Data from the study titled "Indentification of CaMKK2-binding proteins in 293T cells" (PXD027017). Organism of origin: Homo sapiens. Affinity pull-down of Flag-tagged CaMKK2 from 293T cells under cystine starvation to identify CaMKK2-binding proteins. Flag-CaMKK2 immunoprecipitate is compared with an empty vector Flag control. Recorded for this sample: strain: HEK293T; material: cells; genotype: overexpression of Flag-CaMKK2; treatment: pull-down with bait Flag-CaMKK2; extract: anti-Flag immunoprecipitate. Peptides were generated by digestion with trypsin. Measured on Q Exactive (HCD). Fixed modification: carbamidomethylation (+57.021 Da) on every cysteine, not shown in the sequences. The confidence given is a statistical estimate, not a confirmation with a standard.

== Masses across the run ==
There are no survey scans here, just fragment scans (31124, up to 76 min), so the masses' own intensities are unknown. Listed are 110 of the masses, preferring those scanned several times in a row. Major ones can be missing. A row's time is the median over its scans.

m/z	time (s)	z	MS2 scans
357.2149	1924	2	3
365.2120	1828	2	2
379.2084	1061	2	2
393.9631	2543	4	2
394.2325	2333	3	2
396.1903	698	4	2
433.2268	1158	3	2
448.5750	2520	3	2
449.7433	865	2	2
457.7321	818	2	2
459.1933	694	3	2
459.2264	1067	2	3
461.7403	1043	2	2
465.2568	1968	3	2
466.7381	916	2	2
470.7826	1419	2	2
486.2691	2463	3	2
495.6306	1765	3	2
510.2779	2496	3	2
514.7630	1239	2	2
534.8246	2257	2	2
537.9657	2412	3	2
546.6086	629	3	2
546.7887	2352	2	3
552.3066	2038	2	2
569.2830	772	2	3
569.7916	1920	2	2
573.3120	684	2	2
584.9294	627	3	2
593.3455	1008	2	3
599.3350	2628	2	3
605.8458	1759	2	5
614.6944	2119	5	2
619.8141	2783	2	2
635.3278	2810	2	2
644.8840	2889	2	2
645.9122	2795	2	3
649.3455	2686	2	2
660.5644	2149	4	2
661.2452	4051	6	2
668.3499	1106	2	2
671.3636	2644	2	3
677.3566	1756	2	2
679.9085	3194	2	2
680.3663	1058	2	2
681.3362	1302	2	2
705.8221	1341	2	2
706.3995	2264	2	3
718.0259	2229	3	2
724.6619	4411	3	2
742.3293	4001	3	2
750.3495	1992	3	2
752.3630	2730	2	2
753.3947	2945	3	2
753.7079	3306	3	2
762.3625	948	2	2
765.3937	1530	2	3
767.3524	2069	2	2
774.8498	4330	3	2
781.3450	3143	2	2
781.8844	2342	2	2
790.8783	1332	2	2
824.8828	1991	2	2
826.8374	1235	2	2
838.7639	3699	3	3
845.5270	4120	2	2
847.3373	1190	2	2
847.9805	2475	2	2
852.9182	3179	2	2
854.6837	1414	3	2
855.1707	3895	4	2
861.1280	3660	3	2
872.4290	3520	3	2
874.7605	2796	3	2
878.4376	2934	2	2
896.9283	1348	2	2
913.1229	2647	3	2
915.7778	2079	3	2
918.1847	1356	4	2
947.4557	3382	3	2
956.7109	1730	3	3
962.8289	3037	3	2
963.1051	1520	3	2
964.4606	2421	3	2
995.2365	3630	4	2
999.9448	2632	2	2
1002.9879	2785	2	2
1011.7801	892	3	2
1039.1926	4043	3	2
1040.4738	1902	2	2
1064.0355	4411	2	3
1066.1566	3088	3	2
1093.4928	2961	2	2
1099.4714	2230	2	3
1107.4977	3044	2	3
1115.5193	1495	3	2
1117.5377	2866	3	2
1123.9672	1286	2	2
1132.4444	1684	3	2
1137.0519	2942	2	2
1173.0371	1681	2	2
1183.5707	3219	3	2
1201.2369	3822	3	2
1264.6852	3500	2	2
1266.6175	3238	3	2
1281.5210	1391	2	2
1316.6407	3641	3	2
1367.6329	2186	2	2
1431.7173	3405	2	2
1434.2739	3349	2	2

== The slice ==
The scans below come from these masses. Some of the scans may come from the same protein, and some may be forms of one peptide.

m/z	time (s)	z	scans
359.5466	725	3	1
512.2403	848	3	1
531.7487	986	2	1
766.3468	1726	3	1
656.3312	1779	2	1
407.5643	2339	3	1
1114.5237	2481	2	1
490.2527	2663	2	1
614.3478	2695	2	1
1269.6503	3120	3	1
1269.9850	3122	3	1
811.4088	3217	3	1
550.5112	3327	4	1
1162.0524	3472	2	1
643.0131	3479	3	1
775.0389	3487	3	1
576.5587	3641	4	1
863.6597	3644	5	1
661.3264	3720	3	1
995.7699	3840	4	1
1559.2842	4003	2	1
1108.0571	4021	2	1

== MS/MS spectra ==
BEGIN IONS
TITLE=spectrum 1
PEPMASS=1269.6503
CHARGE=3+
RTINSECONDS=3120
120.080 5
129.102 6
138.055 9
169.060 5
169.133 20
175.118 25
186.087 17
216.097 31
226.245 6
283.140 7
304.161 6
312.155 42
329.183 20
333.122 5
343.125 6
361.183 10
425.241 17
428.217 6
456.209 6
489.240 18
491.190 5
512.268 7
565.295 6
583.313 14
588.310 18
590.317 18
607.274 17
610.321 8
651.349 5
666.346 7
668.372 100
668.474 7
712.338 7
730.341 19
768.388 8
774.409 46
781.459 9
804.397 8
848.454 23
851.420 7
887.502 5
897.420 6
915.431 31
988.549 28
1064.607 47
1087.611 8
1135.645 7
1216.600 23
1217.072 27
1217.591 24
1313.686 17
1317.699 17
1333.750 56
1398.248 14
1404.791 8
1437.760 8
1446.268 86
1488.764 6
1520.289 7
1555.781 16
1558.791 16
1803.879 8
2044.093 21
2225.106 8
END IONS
Call: GQPVDLSAM(ox)PPAPEDLKPQQASQAPTAPSVIPPAVER at M+1
Match probability: 90%
Protein: Coiled-coil and C2 domain-containing protein 1B (CC2D1B, Q5T0F9)
Assignments: b2-NH3 169.060, y1 175.118, b2 186.087, internal SQ 216.097, b3 283.140, y2 304.161, internal PVD 312.155, internal PVDL 425.241, internal PEDLK 583.313, internal PPAPED 607.274, b6 610.321, y6-NH3 651.349, y6 668.372, b8 768.388, y7 781.459, b9-CH4SO 851.420, b9-H2O 897.420, b9 915.431, y10 1064.607, y11 1135.645, y25 2+ 1313.686, y13 1333.750, y14 1404.791, y28-NH3 2+ 1437.760, y28 2+ 1446.268, y20 2044.093

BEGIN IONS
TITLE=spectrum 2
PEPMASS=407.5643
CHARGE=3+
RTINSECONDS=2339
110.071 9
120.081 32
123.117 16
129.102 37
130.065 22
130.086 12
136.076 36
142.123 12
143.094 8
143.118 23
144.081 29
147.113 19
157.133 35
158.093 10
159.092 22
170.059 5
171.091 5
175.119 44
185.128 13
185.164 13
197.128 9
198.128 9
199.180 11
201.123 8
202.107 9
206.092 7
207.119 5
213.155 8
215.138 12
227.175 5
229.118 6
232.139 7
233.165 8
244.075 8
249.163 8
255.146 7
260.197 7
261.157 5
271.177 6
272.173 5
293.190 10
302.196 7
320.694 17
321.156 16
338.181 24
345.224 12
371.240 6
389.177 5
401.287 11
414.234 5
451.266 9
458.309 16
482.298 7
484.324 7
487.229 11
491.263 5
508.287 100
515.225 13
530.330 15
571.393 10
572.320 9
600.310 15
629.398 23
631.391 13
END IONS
Call: IKGDWIGLYR
Match probability: 95%
Protein: Protein DENND6A (DENND6A, Q8IWF6) (or a close relative)
Assignments: Y immonium 136.076, y1-NH3 158.093, W immonium 159.092, y1 175.119, y2-NH3 321.156, y2 338.181, b4 414.234, y3 451.266, internal KGDW 487.229, y4-NH3 491.263, y4 508.287, a5 572.320, b5 600.310

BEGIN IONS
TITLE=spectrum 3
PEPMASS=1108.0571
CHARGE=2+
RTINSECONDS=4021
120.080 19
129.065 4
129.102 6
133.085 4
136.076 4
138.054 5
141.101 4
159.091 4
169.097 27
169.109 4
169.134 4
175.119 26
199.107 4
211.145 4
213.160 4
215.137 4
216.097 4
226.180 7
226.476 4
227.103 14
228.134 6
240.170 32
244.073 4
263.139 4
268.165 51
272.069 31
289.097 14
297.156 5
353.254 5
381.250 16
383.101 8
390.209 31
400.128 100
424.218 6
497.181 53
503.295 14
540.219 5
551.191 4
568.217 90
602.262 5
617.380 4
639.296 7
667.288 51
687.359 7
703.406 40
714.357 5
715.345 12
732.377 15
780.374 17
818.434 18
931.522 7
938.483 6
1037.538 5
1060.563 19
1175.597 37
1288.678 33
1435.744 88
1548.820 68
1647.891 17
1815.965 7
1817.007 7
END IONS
Call: CQQ(-nh3)PAVIFIDEIDSLLSQR
Match probability: 65%
Not ruled out: CQ(-nh3)QPAVIFIDEIDSLLSQR [5%]
These differ only in where the modification sits.
Protein: Fidgetin-like protein 1 (FIGNL1, Q6PIW4), if the peptide is right
Assignments (first sequence): F immonium 120.080, internal PA-CO 141.101, internal PA 169.097, y1 175.119, internal VI 213.160, internal SQ 216.097, internal PAV 268.165, b2-NH3 272.069, b2 289.097, internal PAVI 381.250, b3-NH3 383.101, y3 390.209, b3 400.128, b4 497.181, y4 503.295, a5 540.219, b5-NH3 551.191, b5 568.217, a6 639.296, b6 667.288, y6 703.406, b7 780.374, y7 818.434, y8 931.522, y9 1060.563, y10 1175.597, y11 1288.678, y12 1435.744, y13 1548.820, y14 1647.891, y16 1815.965

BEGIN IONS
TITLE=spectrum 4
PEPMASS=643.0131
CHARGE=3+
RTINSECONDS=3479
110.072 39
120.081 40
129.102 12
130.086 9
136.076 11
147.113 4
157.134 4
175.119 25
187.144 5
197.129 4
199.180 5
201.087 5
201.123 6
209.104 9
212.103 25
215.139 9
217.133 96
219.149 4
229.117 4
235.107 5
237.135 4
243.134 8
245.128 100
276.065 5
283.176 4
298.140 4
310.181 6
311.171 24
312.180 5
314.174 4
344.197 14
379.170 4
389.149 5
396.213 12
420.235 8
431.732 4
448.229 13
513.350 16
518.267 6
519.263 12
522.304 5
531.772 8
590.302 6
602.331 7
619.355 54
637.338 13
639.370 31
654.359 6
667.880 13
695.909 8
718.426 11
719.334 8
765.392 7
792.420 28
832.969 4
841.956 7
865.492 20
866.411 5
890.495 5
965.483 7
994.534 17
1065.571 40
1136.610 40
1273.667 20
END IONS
Call: unidentified

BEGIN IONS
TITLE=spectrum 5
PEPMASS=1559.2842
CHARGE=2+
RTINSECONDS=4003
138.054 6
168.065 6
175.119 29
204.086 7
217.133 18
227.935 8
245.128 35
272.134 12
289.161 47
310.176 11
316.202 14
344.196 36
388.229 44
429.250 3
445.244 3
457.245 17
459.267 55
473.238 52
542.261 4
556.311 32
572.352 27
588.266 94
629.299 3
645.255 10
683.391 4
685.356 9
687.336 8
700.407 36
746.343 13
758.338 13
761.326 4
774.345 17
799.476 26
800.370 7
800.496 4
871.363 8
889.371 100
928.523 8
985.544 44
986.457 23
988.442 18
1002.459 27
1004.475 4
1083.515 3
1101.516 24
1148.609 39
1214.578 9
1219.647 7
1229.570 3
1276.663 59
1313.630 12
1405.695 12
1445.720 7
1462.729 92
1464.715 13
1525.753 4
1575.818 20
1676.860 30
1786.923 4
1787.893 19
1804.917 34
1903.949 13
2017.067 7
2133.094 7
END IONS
Call: (ac)-AVPFVEDWDLVQTLGEGAYGEVQLAVNR
Match probability: 99%
Protein: Serine/threonine-protein kinase Chk1 (CHEK1, O14757)
Assignments: y1 175.119, internal PF-CO 217.133, internal PF 245.128, y2-NH3 272.134, y2 289.161, b3 310.176, internal VPF 344.196, y3 388.229, a4 429.250, b4 457.245, y4 459.267, internal PFVE 473.238, b5 556.311, y5 572.352, internal PFVED 588.266, y6-NH3 683.391, b6 685.356, y6 700.407, internal PFVEDW 774.345, y7 799.476, b7 800.370, y8 928.523, y9 985.544, b8 986.457, y10 1148.609, b10 1214.578, y11 1219.647, y12 1276.663, b11 1313.630, y13 1405.695, y14-NH3 1445.720, y14 1462.729, y15 1575.818, y16 1676.860, y17-H2O 1786.923, y17-NH3 1787.893, y17 1804.917, y19 2017.067

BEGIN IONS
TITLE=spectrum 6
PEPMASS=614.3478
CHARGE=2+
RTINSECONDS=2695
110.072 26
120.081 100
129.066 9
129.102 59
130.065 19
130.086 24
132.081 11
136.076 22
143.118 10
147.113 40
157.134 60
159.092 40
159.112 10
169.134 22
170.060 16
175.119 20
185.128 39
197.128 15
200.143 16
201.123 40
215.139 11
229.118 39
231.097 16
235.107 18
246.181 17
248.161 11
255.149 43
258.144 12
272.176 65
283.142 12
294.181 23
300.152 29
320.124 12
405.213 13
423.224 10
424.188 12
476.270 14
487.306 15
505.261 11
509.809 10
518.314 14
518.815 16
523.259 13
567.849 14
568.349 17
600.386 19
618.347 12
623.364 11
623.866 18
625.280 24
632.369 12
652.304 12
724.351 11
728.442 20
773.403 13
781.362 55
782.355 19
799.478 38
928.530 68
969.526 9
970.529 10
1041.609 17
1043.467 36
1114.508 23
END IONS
Call: WLEAQIIQAR
Match probability: 99%
Protein: Coiled-coil and C2 domain-containing protein 1B (CC2D1B, Q5T0F9)
Assignments: W immonium 159.092, y1 175.119, a2 272.176, y4 487.306, y5 600.386, y6 728.442, y7 799.478, y8 928.530, y9 1041.609

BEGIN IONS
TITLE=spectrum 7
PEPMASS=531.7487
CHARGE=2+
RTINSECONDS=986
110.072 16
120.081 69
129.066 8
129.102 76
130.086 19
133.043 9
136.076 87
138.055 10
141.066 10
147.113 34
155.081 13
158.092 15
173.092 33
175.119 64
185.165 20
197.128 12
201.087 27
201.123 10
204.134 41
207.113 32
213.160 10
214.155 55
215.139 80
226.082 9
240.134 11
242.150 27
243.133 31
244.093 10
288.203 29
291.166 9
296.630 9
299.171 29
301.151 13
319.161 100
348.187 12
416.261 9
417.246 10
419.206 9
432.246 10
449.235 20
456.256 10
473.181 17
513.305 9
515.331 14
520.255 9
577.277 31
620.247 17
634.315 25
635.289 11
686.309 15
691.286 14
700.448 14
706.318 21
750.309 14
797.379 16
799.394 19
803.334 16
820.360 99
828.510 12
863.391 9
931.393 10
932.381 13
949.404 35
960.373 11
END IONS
Call: LENECEIR
Match probability: 99%
Protein: Coiled-coil and C2 domain-containing protein 1B (CC2D1B, Q5T0F9)
Assignments: C(cam) immonium 133.043, y1-NH3 158.092, y1 175.119, a2 215.139, b2 243.133, y2 288.203, y3 417.246, y4 577.277, y5 706.318, y6-NH3 803.334, y6 820.360, y7-H2O 931.393, y7-NH3 932.381, y7 949.404
Further peaks fit a co-eluting peptide: AELDDTPM(ox)R [z=2] - b2 201.087, y3 419.206, y4 520.255, y6 750.309, y7 863.391

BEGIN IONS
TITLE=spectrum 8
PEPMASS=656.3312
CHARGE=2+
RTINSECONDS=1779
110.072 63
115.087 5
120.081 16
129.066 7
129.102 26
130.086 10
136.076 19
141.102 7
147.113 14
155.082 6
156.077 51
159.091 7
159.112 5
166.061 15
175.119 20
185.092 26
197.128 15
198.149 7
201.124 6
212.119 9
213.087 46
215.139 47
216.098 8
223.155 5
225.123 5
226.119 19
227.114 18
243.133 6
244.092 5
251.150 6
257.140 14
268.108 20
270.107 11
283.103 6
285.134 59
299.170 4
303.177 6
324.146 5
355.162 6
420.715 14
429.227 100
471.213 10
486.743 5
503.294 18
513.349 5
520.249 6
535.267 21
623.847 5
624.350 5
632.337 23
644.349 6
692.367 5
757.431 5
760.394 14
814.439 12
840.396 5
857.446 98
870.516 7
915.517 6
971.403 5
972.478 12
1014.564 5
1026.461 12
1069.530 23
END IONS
Call: ELPDPQESIQR
Match probability: 99%
Protein: Serotransferrin (TF, Q29443, Bos taurus), a common contaminant
Assignments: y1 175.119, a2 215.139, b2-H2O 225.123, b2 243.133, y2 303.177, internal PQE 355.162, y7-NH3 2+ 420.715, y7 2+ 429.227, y8 2+ 486.743, y4 503.294, y9 2+ 535.267, y5 632.337, y6 760.394, y7 857.446, y8 972.478, y9 1069.530

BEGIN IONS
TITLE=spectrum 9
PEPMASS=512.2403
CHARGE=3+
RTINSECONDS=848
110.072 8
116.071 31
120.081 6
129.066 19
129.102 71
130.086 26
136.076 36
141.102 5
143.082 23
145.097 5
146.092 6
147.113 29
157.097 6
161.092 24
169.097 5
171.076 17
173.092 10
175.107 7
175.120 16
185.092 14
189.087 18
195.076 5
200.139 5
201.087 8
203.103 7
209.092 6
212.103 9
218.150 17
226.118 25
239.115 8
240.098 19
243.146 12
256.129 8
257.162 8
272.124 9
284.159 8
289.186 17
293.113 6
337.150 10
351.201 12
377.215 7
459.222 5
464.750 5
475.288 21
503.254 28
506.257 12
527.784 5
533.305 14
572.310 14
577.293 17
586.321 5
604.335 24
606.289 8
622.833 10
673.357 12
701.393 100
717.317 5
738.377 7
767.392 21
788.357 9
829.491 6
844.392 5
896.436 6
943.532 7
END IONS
Call: QFM(ox)HQGNVAETTR
Match probability: 90%
Protein: Coiled-coil and C2 domain-containing protein 1B (CC2D1B, Q5T0F9)
Assignments: H immonium 110.072, F immonium 120.081, y1 175.120, y3 377.215, y4 506.257, y5 577.293

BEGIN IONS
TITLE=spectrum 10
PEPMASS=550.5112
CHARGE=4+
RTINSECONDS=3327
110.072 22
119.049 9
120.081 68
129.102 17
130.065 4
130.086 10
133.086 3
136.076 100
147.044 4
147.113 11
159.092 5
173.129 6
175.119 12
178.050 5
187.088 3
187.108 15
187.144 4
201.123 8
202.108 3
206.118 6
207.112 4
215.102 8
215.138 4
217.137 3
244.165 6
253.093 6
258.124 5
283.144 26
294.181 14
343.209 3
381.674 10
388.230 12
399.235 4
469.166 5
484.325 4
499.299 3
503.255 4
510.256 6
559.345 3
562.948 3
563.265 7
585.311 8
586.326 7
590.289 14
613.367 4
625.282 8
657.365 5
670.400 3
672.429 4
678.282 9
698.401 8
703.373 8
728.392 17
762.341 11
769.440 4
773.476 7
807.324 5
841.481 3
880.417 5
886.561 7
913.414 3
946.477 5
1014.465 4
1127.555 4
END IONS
Call: YFSDFRPYFTIHDSEFK
Match probability: 90%
Protein: Protein DENND6A (DENND6A, Q8IWF6)
Assignments: H immonium 110.072, F immonium 120.081, y1-H2O 129.102, y1-NH3 130.086, Y immonium 136.076, y1 147.113, internal TI-CO 187.144, internal TI 215.138, internal HD 253.093, a2 283.144, y2 294.181, y6 2+ 381.674, internal HDSE 469.166, y4 510.256, y13 3+ 562.948, y5 625.282, y6 762.341, b7 913.414

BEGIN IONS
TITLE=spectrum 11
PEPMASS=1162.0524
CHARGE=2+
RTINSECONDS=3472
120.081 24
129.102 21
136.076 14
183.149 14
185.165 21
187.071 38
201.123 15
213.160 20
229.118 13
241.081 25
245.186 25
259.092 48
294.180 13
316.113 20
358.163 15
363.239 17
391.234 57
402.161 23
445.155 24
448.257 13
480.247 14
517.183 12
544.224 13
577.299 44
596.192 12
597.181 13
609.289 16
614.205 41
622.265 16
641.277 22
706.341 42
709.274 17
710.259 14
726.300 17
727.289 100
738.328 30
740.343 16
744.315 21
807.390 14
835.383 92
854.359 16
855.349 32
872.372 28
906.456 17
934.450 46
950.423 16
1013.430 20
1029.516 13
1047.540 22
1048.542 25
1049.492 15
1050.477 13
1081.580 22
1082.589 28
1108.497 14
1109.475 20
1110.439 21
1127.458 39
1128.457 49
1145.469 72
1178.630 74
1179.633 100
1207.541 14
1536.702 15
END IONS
Call: QGSEDNLQGTDPPPVGEEEVLL
Match probability: 90%
Protein: Isoform 3 of Calcium/calmodulin-dependent protein kinase kinase 2 (CAMKK2, Q96RR4-3)
Assignments: y2 245.186, internal PPV 294.180, internal GEE 316.113, internal EEV 358.163, internal PPPV 391.234, b4 402.161, internal GEEE 445.155, internal PPPVG 448.257, internal PPVGE 480.247, b5 517.183, internal PPPVGE 577.299, internal PPVGEE 609.289, b6-NH3 614.205, internal PVGEEE 641.277, b7-H2O 726.300, b7-NH3 727.289, b7 744.315, b8-H2O 854.359, b8-NH3 855.349, b8 872.372, y10 1081.580, y10 13C 1082.589, b11-H2O 1127.458, b11-H2O 13C 1128.457, b11 1145.469, y11 1178.630, y11 13C 1179.633

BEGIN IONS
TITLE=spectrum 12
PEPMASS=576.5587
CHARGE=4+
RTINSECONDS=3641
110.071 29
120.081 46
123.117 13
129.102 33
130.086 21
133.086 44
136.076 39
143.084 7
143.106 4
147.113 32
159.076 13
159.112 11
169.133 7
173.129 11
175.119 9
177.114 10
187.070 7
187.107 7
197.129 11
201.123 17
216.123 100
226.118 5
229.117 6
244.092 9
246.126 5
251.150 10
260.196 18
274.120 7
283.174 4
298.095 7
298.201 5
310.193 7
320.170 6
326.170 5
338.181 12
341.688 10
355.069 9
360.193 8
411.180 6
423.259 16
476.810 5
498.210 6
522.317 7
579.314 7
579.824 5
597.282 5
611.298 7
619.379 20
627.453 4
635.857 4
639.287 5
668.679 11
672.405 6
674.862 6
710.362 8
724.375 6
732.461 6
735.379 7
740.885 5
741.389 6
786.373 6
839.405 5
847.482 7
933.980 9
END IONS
Call: VSLHCLLDQFDKDLPVYLK
Match probability: 99%
Protein: Protein DENND6A (DENND6A, Q8IWF6)
Assignments: H immonium 110.071, F immonium 120.081, y1-H2O 129.102, y1-NH3 130.086, Y immonium 136.076, y1 147.113, a2 159.112, internal PV-CO 169.133, internal SL-CO 173.129, b2 187.107, internal PV 197.129, internal SL 201.123, internal LD 229.117, internal DQ 244.092, internal CL-CO 246.126, internal LH 251.150, y2 260.196, internal CL 274.120, internal HC 298.095, y5 2+ 310.193, internal SLH-H2O 320.170, internal DLP 326.170, internal SLH 338.181, internal PVY 360.193, internal LHC 411.180, y3 423.259, internal SLHC 498.210, b5 597.282, y5 619.379, y16 3+ 668.679, y11-NH3 2+ 674.862, b6 710.362, y6 732.461, y18 3+ 735.379, y12 2+ 740.885, y12 2+ 13C 741.389, b13 2+ 786.373, y7 847.482, y15 2+ 933.980

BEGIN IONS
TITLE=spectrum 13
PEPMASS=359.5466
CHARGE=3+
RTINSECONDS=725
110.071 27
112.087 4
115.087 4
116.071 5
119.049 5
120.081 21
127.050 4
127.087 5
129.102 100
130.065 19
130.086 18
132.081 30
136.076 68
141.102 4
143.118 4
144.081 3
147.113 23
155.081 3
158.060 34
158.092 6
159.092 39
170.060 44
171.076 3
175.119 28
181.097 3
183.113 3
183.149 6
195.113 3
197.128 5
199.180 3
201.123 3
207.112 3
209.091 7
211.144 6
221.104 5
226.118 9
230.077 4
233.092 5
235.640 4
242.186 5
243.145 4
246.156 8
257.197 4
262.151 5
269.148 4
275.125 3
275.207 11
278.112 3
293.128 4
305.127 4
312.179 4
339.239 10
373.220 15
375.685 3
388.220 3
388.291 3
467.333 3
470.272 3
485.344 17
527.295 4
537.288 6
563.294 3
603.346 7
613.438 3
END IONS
Call: WYNKPLKK
Match probability: 99%
Protein: Serine/threonine-protein kinase Chk1 (CHEK1, O14757)
Assignments: y1-H2O 129.102, y1-NH3 130.086, Y immonium 136.076, y1 147.113, W immonium 159.092, y2-H2O 257.197, y2 275.207, internal KPL 339.239, y3 388.291, y4-H2O 467.333, y4 485.344, y5 613.438
Further peaks fit a co-eluting peptide: KTSAYGPPTR [z=3] - y1 175.119, y3 373.220, b4 388.220, y4 470.272, y5 527.295

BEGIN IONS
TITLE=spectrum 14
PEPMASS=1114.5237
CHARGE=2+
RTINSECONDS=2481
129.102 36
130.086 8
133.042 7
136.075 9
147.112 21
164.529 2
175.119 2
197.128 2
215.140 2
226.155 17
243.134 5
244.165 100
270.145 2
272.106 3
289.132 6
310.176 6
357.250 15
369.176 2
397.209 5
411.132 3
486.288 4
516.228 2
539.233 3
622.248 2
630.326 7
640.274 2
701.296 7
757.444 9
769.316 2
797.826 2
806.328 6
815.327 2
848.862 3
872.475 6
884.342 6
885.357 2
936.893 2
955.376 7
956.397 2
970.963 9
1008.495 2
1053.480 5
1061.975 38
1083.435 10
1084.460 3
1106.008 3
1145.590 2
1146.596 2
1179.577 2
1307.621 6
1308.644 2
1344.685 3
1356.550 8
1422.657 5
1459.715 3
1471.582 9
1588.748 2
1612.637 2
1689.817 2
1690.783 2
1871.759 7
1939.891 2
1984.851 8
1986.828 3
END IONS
Call: unidentified

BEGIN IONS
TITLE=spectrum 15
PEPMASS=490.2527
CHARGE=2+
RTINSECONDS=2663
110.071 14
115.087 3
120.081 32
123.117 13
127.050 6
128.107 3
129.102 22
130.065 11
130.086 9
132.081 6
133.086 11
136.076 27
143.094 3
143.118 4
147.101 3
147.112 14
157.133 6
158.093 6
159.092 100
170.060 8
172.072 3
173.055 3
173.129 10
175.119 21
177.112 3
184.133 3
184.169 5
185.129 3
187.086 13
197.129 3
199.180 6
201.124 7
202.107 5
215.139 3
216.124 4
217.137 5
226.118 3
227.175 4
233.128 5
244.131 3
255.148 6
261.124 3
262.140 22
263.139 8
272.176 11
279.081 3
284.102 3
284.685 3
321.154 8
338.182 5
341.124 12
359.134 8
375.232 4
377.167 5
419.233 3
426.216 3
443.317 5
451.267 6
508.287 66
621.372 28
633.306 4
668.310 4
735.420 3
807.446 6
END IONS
Against scan 2, the neutral mass is about 241.18 Da lighter. Recurring here: scan 2's y1, y2, y3 and y4. Moved by the same mass: that scan's b4 to 173.055 (b2 here), b5 to 359.134 (b3 here).
Call: GDWIGLYR
Match probability: 95%
Protein: Protein DENND6A (DENND6A, Q8IWF6) (or a close relative)
Assignments: Y immonium 136.076, y1-NH3 158.093, W immonium 159.092, b2 173.055, y1 175.119, y2-NH3 321.154, y2 338.182, b3-H2O 341.124, b3 359.134, y3 451.267, y4 508.287, y5 621.372, y6 807.446

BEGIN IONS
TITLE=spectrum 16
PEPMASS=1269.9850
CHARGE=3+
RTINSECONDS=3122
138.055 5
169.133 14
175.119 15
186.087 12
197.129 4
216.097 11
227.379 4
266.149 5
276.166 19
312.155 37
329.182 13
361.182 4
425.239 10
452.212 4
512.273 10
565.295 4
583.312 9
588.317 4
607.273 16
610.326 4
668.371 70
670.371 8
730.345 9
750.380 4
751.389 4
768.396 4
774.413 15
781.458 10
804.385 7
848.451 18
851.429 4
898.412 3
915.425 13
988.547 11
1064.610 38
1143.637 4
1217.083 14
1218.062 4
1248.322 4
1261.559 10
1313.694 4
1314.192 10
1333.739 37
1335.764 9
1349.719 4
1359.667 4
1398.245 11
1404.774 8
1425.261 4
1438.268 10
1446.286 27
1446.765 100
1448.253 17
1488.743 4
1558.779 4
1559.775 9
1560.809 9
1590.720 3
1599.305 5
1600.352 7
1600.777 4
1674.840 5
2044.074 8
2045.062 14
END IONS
Call: GQPVDLSAM(ox)PPAPEDLKPQQ(deam)ASQAPTAPSVIPPAVER at M+1
Match probability: 35%
Not ruled out: GQPVDLSAM(ox)PPAPEDLKPQ(deam)QASQAPTAPSVIPPAVER at M+1 [30%]; GQPVDLSAM(ox)PPAPEDLKPQQASQ(deam)APTAPSVIPPAVER at M+1 [25%]
Protein: Coiled-coil and C2 domain-containing protein 1B (CC2D1B, Q5T0F9)
Assignments (first sequence): internal PV-CO 169.133, y1 175.119, b2 186.087, internal PV 197.129, internal SQ 216.097, internal PPA 266.149, internal PVD 312.155, internal PVDL 425.239, internal PVDLS 512.273, internal PEDLK 583.312, internal PPAPED 607.273, b6 610.326, y6 668.371, b8-H2O 750.380, b8-H2O 13C 751.389, b8 768.396, y7 781.458, b9-CH4SO 851.429, b9-NH3 898.412, b9 915.425, y10 1064.610, y22 2+ 1143.637, parent-CH4SO 3+ 1248.322, y25 2+ 1314.192, y13 1333.739, y26 2+ 1349.719, y27 2+ 1398.245, y14 1404.774, y28-NH3 2+ 1438.268, y28 2+ 1446.765, y31 2+ 1599.305, y20 2045.062

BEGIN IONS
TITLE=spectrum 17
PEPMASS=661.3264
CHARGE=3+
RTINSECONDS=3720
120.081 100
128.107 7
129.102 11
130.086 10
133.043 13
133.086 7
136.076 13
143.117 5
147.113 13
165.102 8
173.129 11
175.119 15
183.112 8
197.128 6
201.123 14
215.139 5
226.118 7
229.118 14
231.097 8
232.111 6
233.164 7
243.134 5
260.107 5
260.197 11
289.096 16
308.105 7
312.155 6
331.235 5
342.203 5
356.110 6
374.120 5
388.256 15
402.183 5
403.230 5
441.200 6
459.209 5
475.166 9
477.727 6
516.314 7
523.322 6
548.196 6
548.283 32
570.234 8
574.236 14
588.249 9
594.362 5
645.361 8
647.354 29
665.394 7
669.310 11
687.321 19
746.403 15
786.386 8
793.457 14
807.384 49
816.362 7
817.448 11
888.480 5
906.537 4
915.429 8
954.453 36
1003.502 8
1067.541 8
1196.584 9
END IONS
Call: VTEEDIVELFCVCGALK
Match probability: 99%
Protein: Polymerase delta-interacting protein 3 (POLDIP3, Q9BY77)
Assignments: F immonium 120.081, y1-H2O 129.102, y1-NH3 130.086, C(cam) immonium 133.043, y1 147.113, a2 173.129, b2-H2O 183.112, b2 201.123, internal EL-CO 215.139, internal DI 229.118, internal TE 231.097, internal CV-CO 232.111, internal EL 243.134, internal CV 260.107, y2 260.197, internal CGA 289.096, internal FC 308.105, b3-H2O 312.155, y3 331.235, internal IVE 342.203, internal EED-H2O 356.110, internal EED 374.120, y4 388.256, internal CGAL 402.183, b4-H2O 441.200, b4 459.209, internal TEED 475.166, y8 2+ 477.727, y5 548.283, b5 574.236, y6 647.354, b6-H2O 669.310, b6 687.321, b7 786.386, y7 807.384, b8 915.429, y8 954.453, y9 1067.541, y10 1196.584
Further peaks fit a co-eluting peptide: APGALLAAAGLADAATEIVER [z=3] - y1 175.119, b3 226.118, y3 403.230, y4 516.314, b6 523.322, b7 594.362, y5 645.361, b8 665.394, y6 746.403, b10 793.457, y8 888.480, b11 906.537, y9 1003.502

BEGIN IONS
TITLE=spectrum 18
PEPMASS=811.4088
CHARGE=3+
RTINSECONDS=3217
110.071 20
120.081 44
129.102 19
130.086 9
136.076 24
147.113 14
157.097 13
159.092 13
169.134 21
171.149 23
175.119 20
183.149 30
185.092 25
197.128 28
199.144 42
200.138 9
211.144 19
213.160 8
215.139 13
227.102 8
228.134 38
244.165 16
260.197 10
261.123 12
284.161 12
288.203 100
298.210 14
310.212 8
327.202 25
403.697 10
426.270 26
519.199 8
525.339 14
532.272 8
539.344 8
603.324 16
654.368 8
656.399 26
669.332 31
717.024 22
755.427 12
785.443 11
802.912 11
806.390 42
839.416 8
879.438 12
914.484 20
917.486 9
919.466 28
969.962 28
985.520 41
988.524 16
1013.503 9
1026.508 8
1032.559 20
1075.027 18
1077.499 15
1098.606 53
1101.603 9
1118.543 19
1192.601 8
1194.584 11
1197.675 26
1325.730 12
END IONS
Call: VPSPLTDEEGDFILIHHEDLR
Match probability: 99%
Protein: Coiled-coil and C2 domain-containing protein 1B (CC2D1B, Q5T0F9)
Assignments: H immonium 110.071, F immonium 120.081, a2 169.134, y1 175.119, b2 197.128, b3 284.161, y2 288.203, y6 2+ 403.697, y4 532.272, y5 669.332, y18 3+ 717.024, y6 806.390, b8 839.416, y7 919.466, y16 2+ 969.962, y17 2+ 1026.508, y8 1032.559, y18 2+ 1075.027, y19 2+ 1118.543

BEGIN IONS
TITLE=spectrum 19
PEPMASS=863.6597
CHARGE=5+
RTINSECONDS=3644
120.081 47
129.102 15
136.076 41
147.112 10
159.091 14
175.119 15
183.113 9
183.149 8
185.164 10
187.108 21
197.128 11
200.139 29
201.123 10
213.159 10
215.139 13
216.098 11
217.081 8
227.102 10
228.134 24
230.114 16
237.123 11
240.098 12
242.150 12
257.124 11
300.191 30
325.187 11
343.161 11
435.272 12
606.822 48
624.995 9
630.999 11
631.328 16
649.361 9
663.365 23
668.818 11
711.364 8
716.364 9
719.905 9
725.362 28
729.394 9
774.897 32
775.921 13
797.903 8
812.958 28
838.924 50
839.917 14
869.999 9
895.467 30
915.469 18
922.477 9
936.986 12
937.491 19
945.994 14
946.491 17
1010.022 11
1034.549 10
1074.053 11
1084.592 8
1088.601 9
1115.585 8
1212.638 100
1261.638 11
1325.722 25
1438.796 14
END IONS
Call: IPTCHDKPGTTQIVQLTQQVDTNISVILPTVHEVDIFR at M+1
Match probability: 85%
Protein: Protein DENND6A (DENND6A, Q8IWF6)
Assignments: F immonium 120.081, y1 175.119, internal IS-H2O 183.113, a2 183.149, internal IV-CO 185.164, internal SV 187.108, internal LT-H2O 197.128, internal VQ-CO 200.139, internal IS 201.123, internal IV 213.159, internal LT 215.139, internal TN 216.098, internal DT 217.081, internal VQ 228.134, internal TQ 230.114, internal QI 242.150, internal QQ 257.124, internal ISV 300.191, y5 2+ 325.187, internal QVD 343.161, y3 435.272, y10 2+ 606.822, b17 3+ 630.999, b17 3+ 13C 631.328, y5 649.361, y11 2+ 663.365, b12 2+ 668.818, b19 3+ 716.364, y12 2+ 719.905, b13 2+ 725.362, b14 2+ 774.897, y14 2+ 812.958, b15 2+ 838.924, b16 2+ 895.467, y7 915.469, b17-H2O 2+ 936.986, b17-H2O 2+ 13C 937.491, b17 2+ 945.994, b17 2+ 13C 946.491, b18 2+ 1010.022, y18 2+ 1034.549, b19 2+ 1074.053, y9 1115.585, y10 1212.638, y11 1325.722, y12 1438.796

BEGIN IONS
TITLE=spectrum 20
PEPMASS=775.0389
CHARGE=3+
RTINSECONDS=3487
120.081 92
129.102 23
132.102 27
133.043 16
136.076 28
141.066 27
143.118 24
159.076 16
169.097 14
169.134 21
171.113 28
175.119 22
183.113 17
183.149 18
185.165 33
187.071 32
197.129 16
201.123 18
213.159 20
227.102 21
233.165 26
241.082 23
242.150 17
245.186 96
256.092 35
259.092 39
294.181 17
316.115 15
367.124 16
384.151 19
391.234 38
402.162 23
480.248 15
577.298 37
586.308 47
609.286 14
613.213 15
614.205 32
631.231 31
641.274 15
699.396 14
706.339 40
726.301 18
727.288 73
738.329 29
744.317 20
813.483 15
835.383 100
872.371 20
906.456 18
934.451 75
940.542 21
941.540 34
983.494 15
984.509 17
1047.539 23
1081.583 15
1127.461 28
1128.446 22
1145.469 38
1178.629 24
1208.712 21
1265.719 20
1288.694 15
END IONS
The same neutral mass as scan 11, in a different charge state and at about the same time. The peaks in common include scan 11's b4, b7, b8, b11, y2, y10 and y11.
Call: QGSEDNLQGTDPPPVGEEEVLL
Match probability: 90%
Protein: Isoform 3 of Calcium/calmodulin-dependent protein kinase kinase 2 (CAMKK2, Q96RR4-3)
Assignments: y1 132.102, y2 245.186, b3-NH3 256.092, internal PPV 294.181, internal GEE 316.115, b4-H2O 384.151, internal PPPV 391.234, b4 402.162, internal PPVGE 480.248, internal PPPVGE 577.298, internal PPVGEE 609.286, b6-NH3 614.205, b6 631.231, internal PVGEEE 641.274, b7-H2O 726.301, b7-NH3 727.288, b7 744.317, b8 872.371, y10 1081.583, b11-H2O 1127.461, b11-NH3 1128.446, b11 1145.469, y11 1178.629

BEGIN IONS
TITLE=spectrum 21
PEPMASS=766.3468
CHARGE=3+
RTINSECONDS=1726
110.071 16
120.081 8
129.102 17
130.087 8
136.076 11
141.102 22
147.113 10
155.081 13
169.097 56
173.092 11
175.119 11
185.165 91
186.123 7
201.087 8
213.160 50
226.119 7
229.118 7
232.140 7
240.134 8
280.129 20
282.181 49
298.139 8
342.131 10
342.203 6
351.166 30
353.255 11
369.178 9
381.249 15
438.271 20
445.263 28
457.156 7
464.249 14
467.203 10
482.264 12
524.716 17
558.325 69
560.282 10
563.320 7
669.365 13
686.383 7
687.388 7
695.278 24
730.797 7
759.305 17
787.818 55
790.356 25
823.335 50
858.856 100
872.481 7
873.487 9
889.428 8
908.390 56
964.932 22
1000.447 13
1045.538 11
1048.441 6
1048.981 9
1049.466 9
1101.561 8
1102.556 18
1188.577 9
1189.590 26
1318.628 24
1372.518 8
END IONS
Call: EAPALVAAGGAPEDDEEDDGRGR
Match probability: 99%
Protein: Protein DENND6A (DENND6A, Q8IWF6)
Assignments: internal AP-CO 141.102, internal AP 169.097, a2 173.092, y1 175.119, internal LV-CO 185.165, b2 201.087, internal LV 213.160, internal GAP 226.119, y2 232.140, internal APA 240.134, b3-H2O 280.129, internal PAL 282.181, b3 298.139, internal PED 342.131, b4-H2O 351.166, b4 369.178, internal PALV 381.249, y4 445.263, internal PEDD 457.156, b5-H2O 464.249, y8 2+ 467.203, b5 482.264, y9 2+ 524.716, y5 560.282, b6-H2O 563.320, y12 2+ 695.278, y13 2+ 730.797, y14 2+ 759.305, y15 2+ 787.818, y16 2+ 823.335, y17 2+ 858.856, y18 2+ 908.390, y19 2+ 964.932, y20 2+ 1000.447, y9 1048.441, y21 2+ 1048.981, y12-NH3 1372.518

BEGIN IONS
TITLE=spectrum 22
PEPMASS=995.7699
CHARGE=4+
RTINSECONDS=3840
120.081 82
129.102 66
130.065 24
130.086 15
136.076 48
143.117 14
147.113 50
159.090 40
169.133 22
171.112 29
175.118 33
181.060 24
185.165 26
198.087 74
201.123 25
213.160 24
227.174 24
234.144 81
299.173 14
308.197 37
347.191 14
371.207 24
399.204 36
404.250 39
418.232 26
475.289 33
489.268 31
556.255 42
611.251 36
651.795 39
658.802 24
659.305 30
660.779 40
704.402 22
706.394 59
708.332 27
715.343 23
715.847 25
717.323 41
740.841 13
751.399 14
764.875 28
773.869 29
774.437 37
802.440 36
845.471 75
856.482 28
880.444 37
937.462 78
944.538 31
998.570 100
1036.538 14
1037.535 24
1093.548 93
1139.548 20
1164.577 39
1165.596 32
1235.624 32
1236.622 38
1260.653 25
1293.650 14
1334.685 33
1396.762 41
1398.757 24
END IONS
Call: KVNFAELPVPPGFPPIPGLESTM(ox)GVEEDAVAATLAAAEK at M+1
Match probability: 85%
Protein: Coiled-coil and C2 domain-containing protein 1B (CC2D1B, Q5T0F9)
Assignments: F immonium 120.081, y1-H2O 129.102, y1-NH3 130.086, y1 147.113, internal PPI 308.197, y3 347.191, internal PPGF 399.204, y4 418.232, y5 489.268, y8 774.437, b7 802.440, y9 845.471, y10 944.538, b9 998.570, b13 1396.762

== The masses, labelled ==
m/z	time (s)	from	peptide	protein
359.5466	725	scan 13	WYNKPLKK	CHEK1
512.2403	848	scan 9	QFM(ox)HQGNVAETTR	CC2D1B
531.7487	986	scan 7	LENECEIR	CC2D1B
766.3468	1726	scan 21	EAPALVAAGGAPEDDEEDDGRGR	DENND6A
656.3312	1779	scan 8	ELPDPQESIQR	TF of Bos taurus, a contaminant
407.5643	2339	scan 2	IKGDWIGLYR	DENND6A (or a close relative)
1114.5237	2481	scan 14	not assigned	-
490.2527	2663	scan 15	GDWIGLYR	DENND6A (or a close relative)
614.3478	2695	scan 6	WLEAQIIQAR	CC2D1B
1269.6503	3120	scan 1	GQPVDLSAM(ox)PPAPEDLKPQQASQAPTAPSVIPPAVER at M+1	CC2D1B
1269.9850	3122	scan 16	GQPVDLSAM(ox)PPAPEDLKPQQ(deam)ASQAPTAPSVIPPAVER at M+1 (uncertain)	CC2D1B
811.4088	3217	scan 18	VPSPLTDEEGDFILIHHEDLR	CC2D1B
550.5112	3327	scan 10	YFSDFRPYFTIHDSEFK	DENND6A
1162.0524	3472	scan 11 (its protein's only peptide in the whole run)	QGSEDNLQGTDPPPVGEEEVLL	CAMKK2 (rests on one peptide)
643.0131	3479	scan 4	not assigned	-
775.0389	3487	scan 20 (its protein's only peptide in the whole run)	QGSEDNLQGTDPPPVGEEEVLL	CAMKK2 (rests on one peptide)
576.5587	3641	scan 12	VSLHCLLDQFDKDLPVYLK	DENND6A
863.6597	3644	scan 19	IPTCHDKPGTTQIVQLTQQVDTNISVILPTVHEVDIFR at M+1	DENND6A
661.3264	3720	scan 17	VTEEDIVELFCVCGALK	POLDIP3
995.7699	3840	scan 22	KVNFAELPVPPGFPPIPGLESTM(ox)GVEEDAVAATLAAAEK at M+1	CC2D1B
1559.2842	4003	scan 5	(ac)-AVPFVEDWDLVQTLGEGAYGEVQLAVNR	CHEK1
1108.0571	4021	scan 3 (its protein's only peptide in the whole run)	CQQ(-nh3)PAVIFIDEIDSLLSQR (uncertain)	FIGNL1, if the peptide is right (rests on one peptide)

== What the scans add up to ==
- Scans 1, 6, 7, 9, 16, 18 and 22: 6 peptides of Coiled-coil and C2 domain-containing protein 1B (CC2D1B, Q5T0F9). These scans cover residues 326-362, 433-471, 572-581, 591-611, 640-652 and 805-812 of its 858 residues.
- Scans 2, 10, 12, 15, 19 and 21: 6 peptides of Protein DENND6A (DENND6A, Q8IWF6). These scans cover residues 28-50, 126-144, 236-273, 321-337 and 497-506 of its 608 residues. 2 of the peptides could also come from a close relative.
- Scans 5 and 13: 2 peptides of Serine/threonine-protein kinase Chk1 (CHEK1, O14757). These scans cover residues 2-29 and 264-271 of its 476 residues.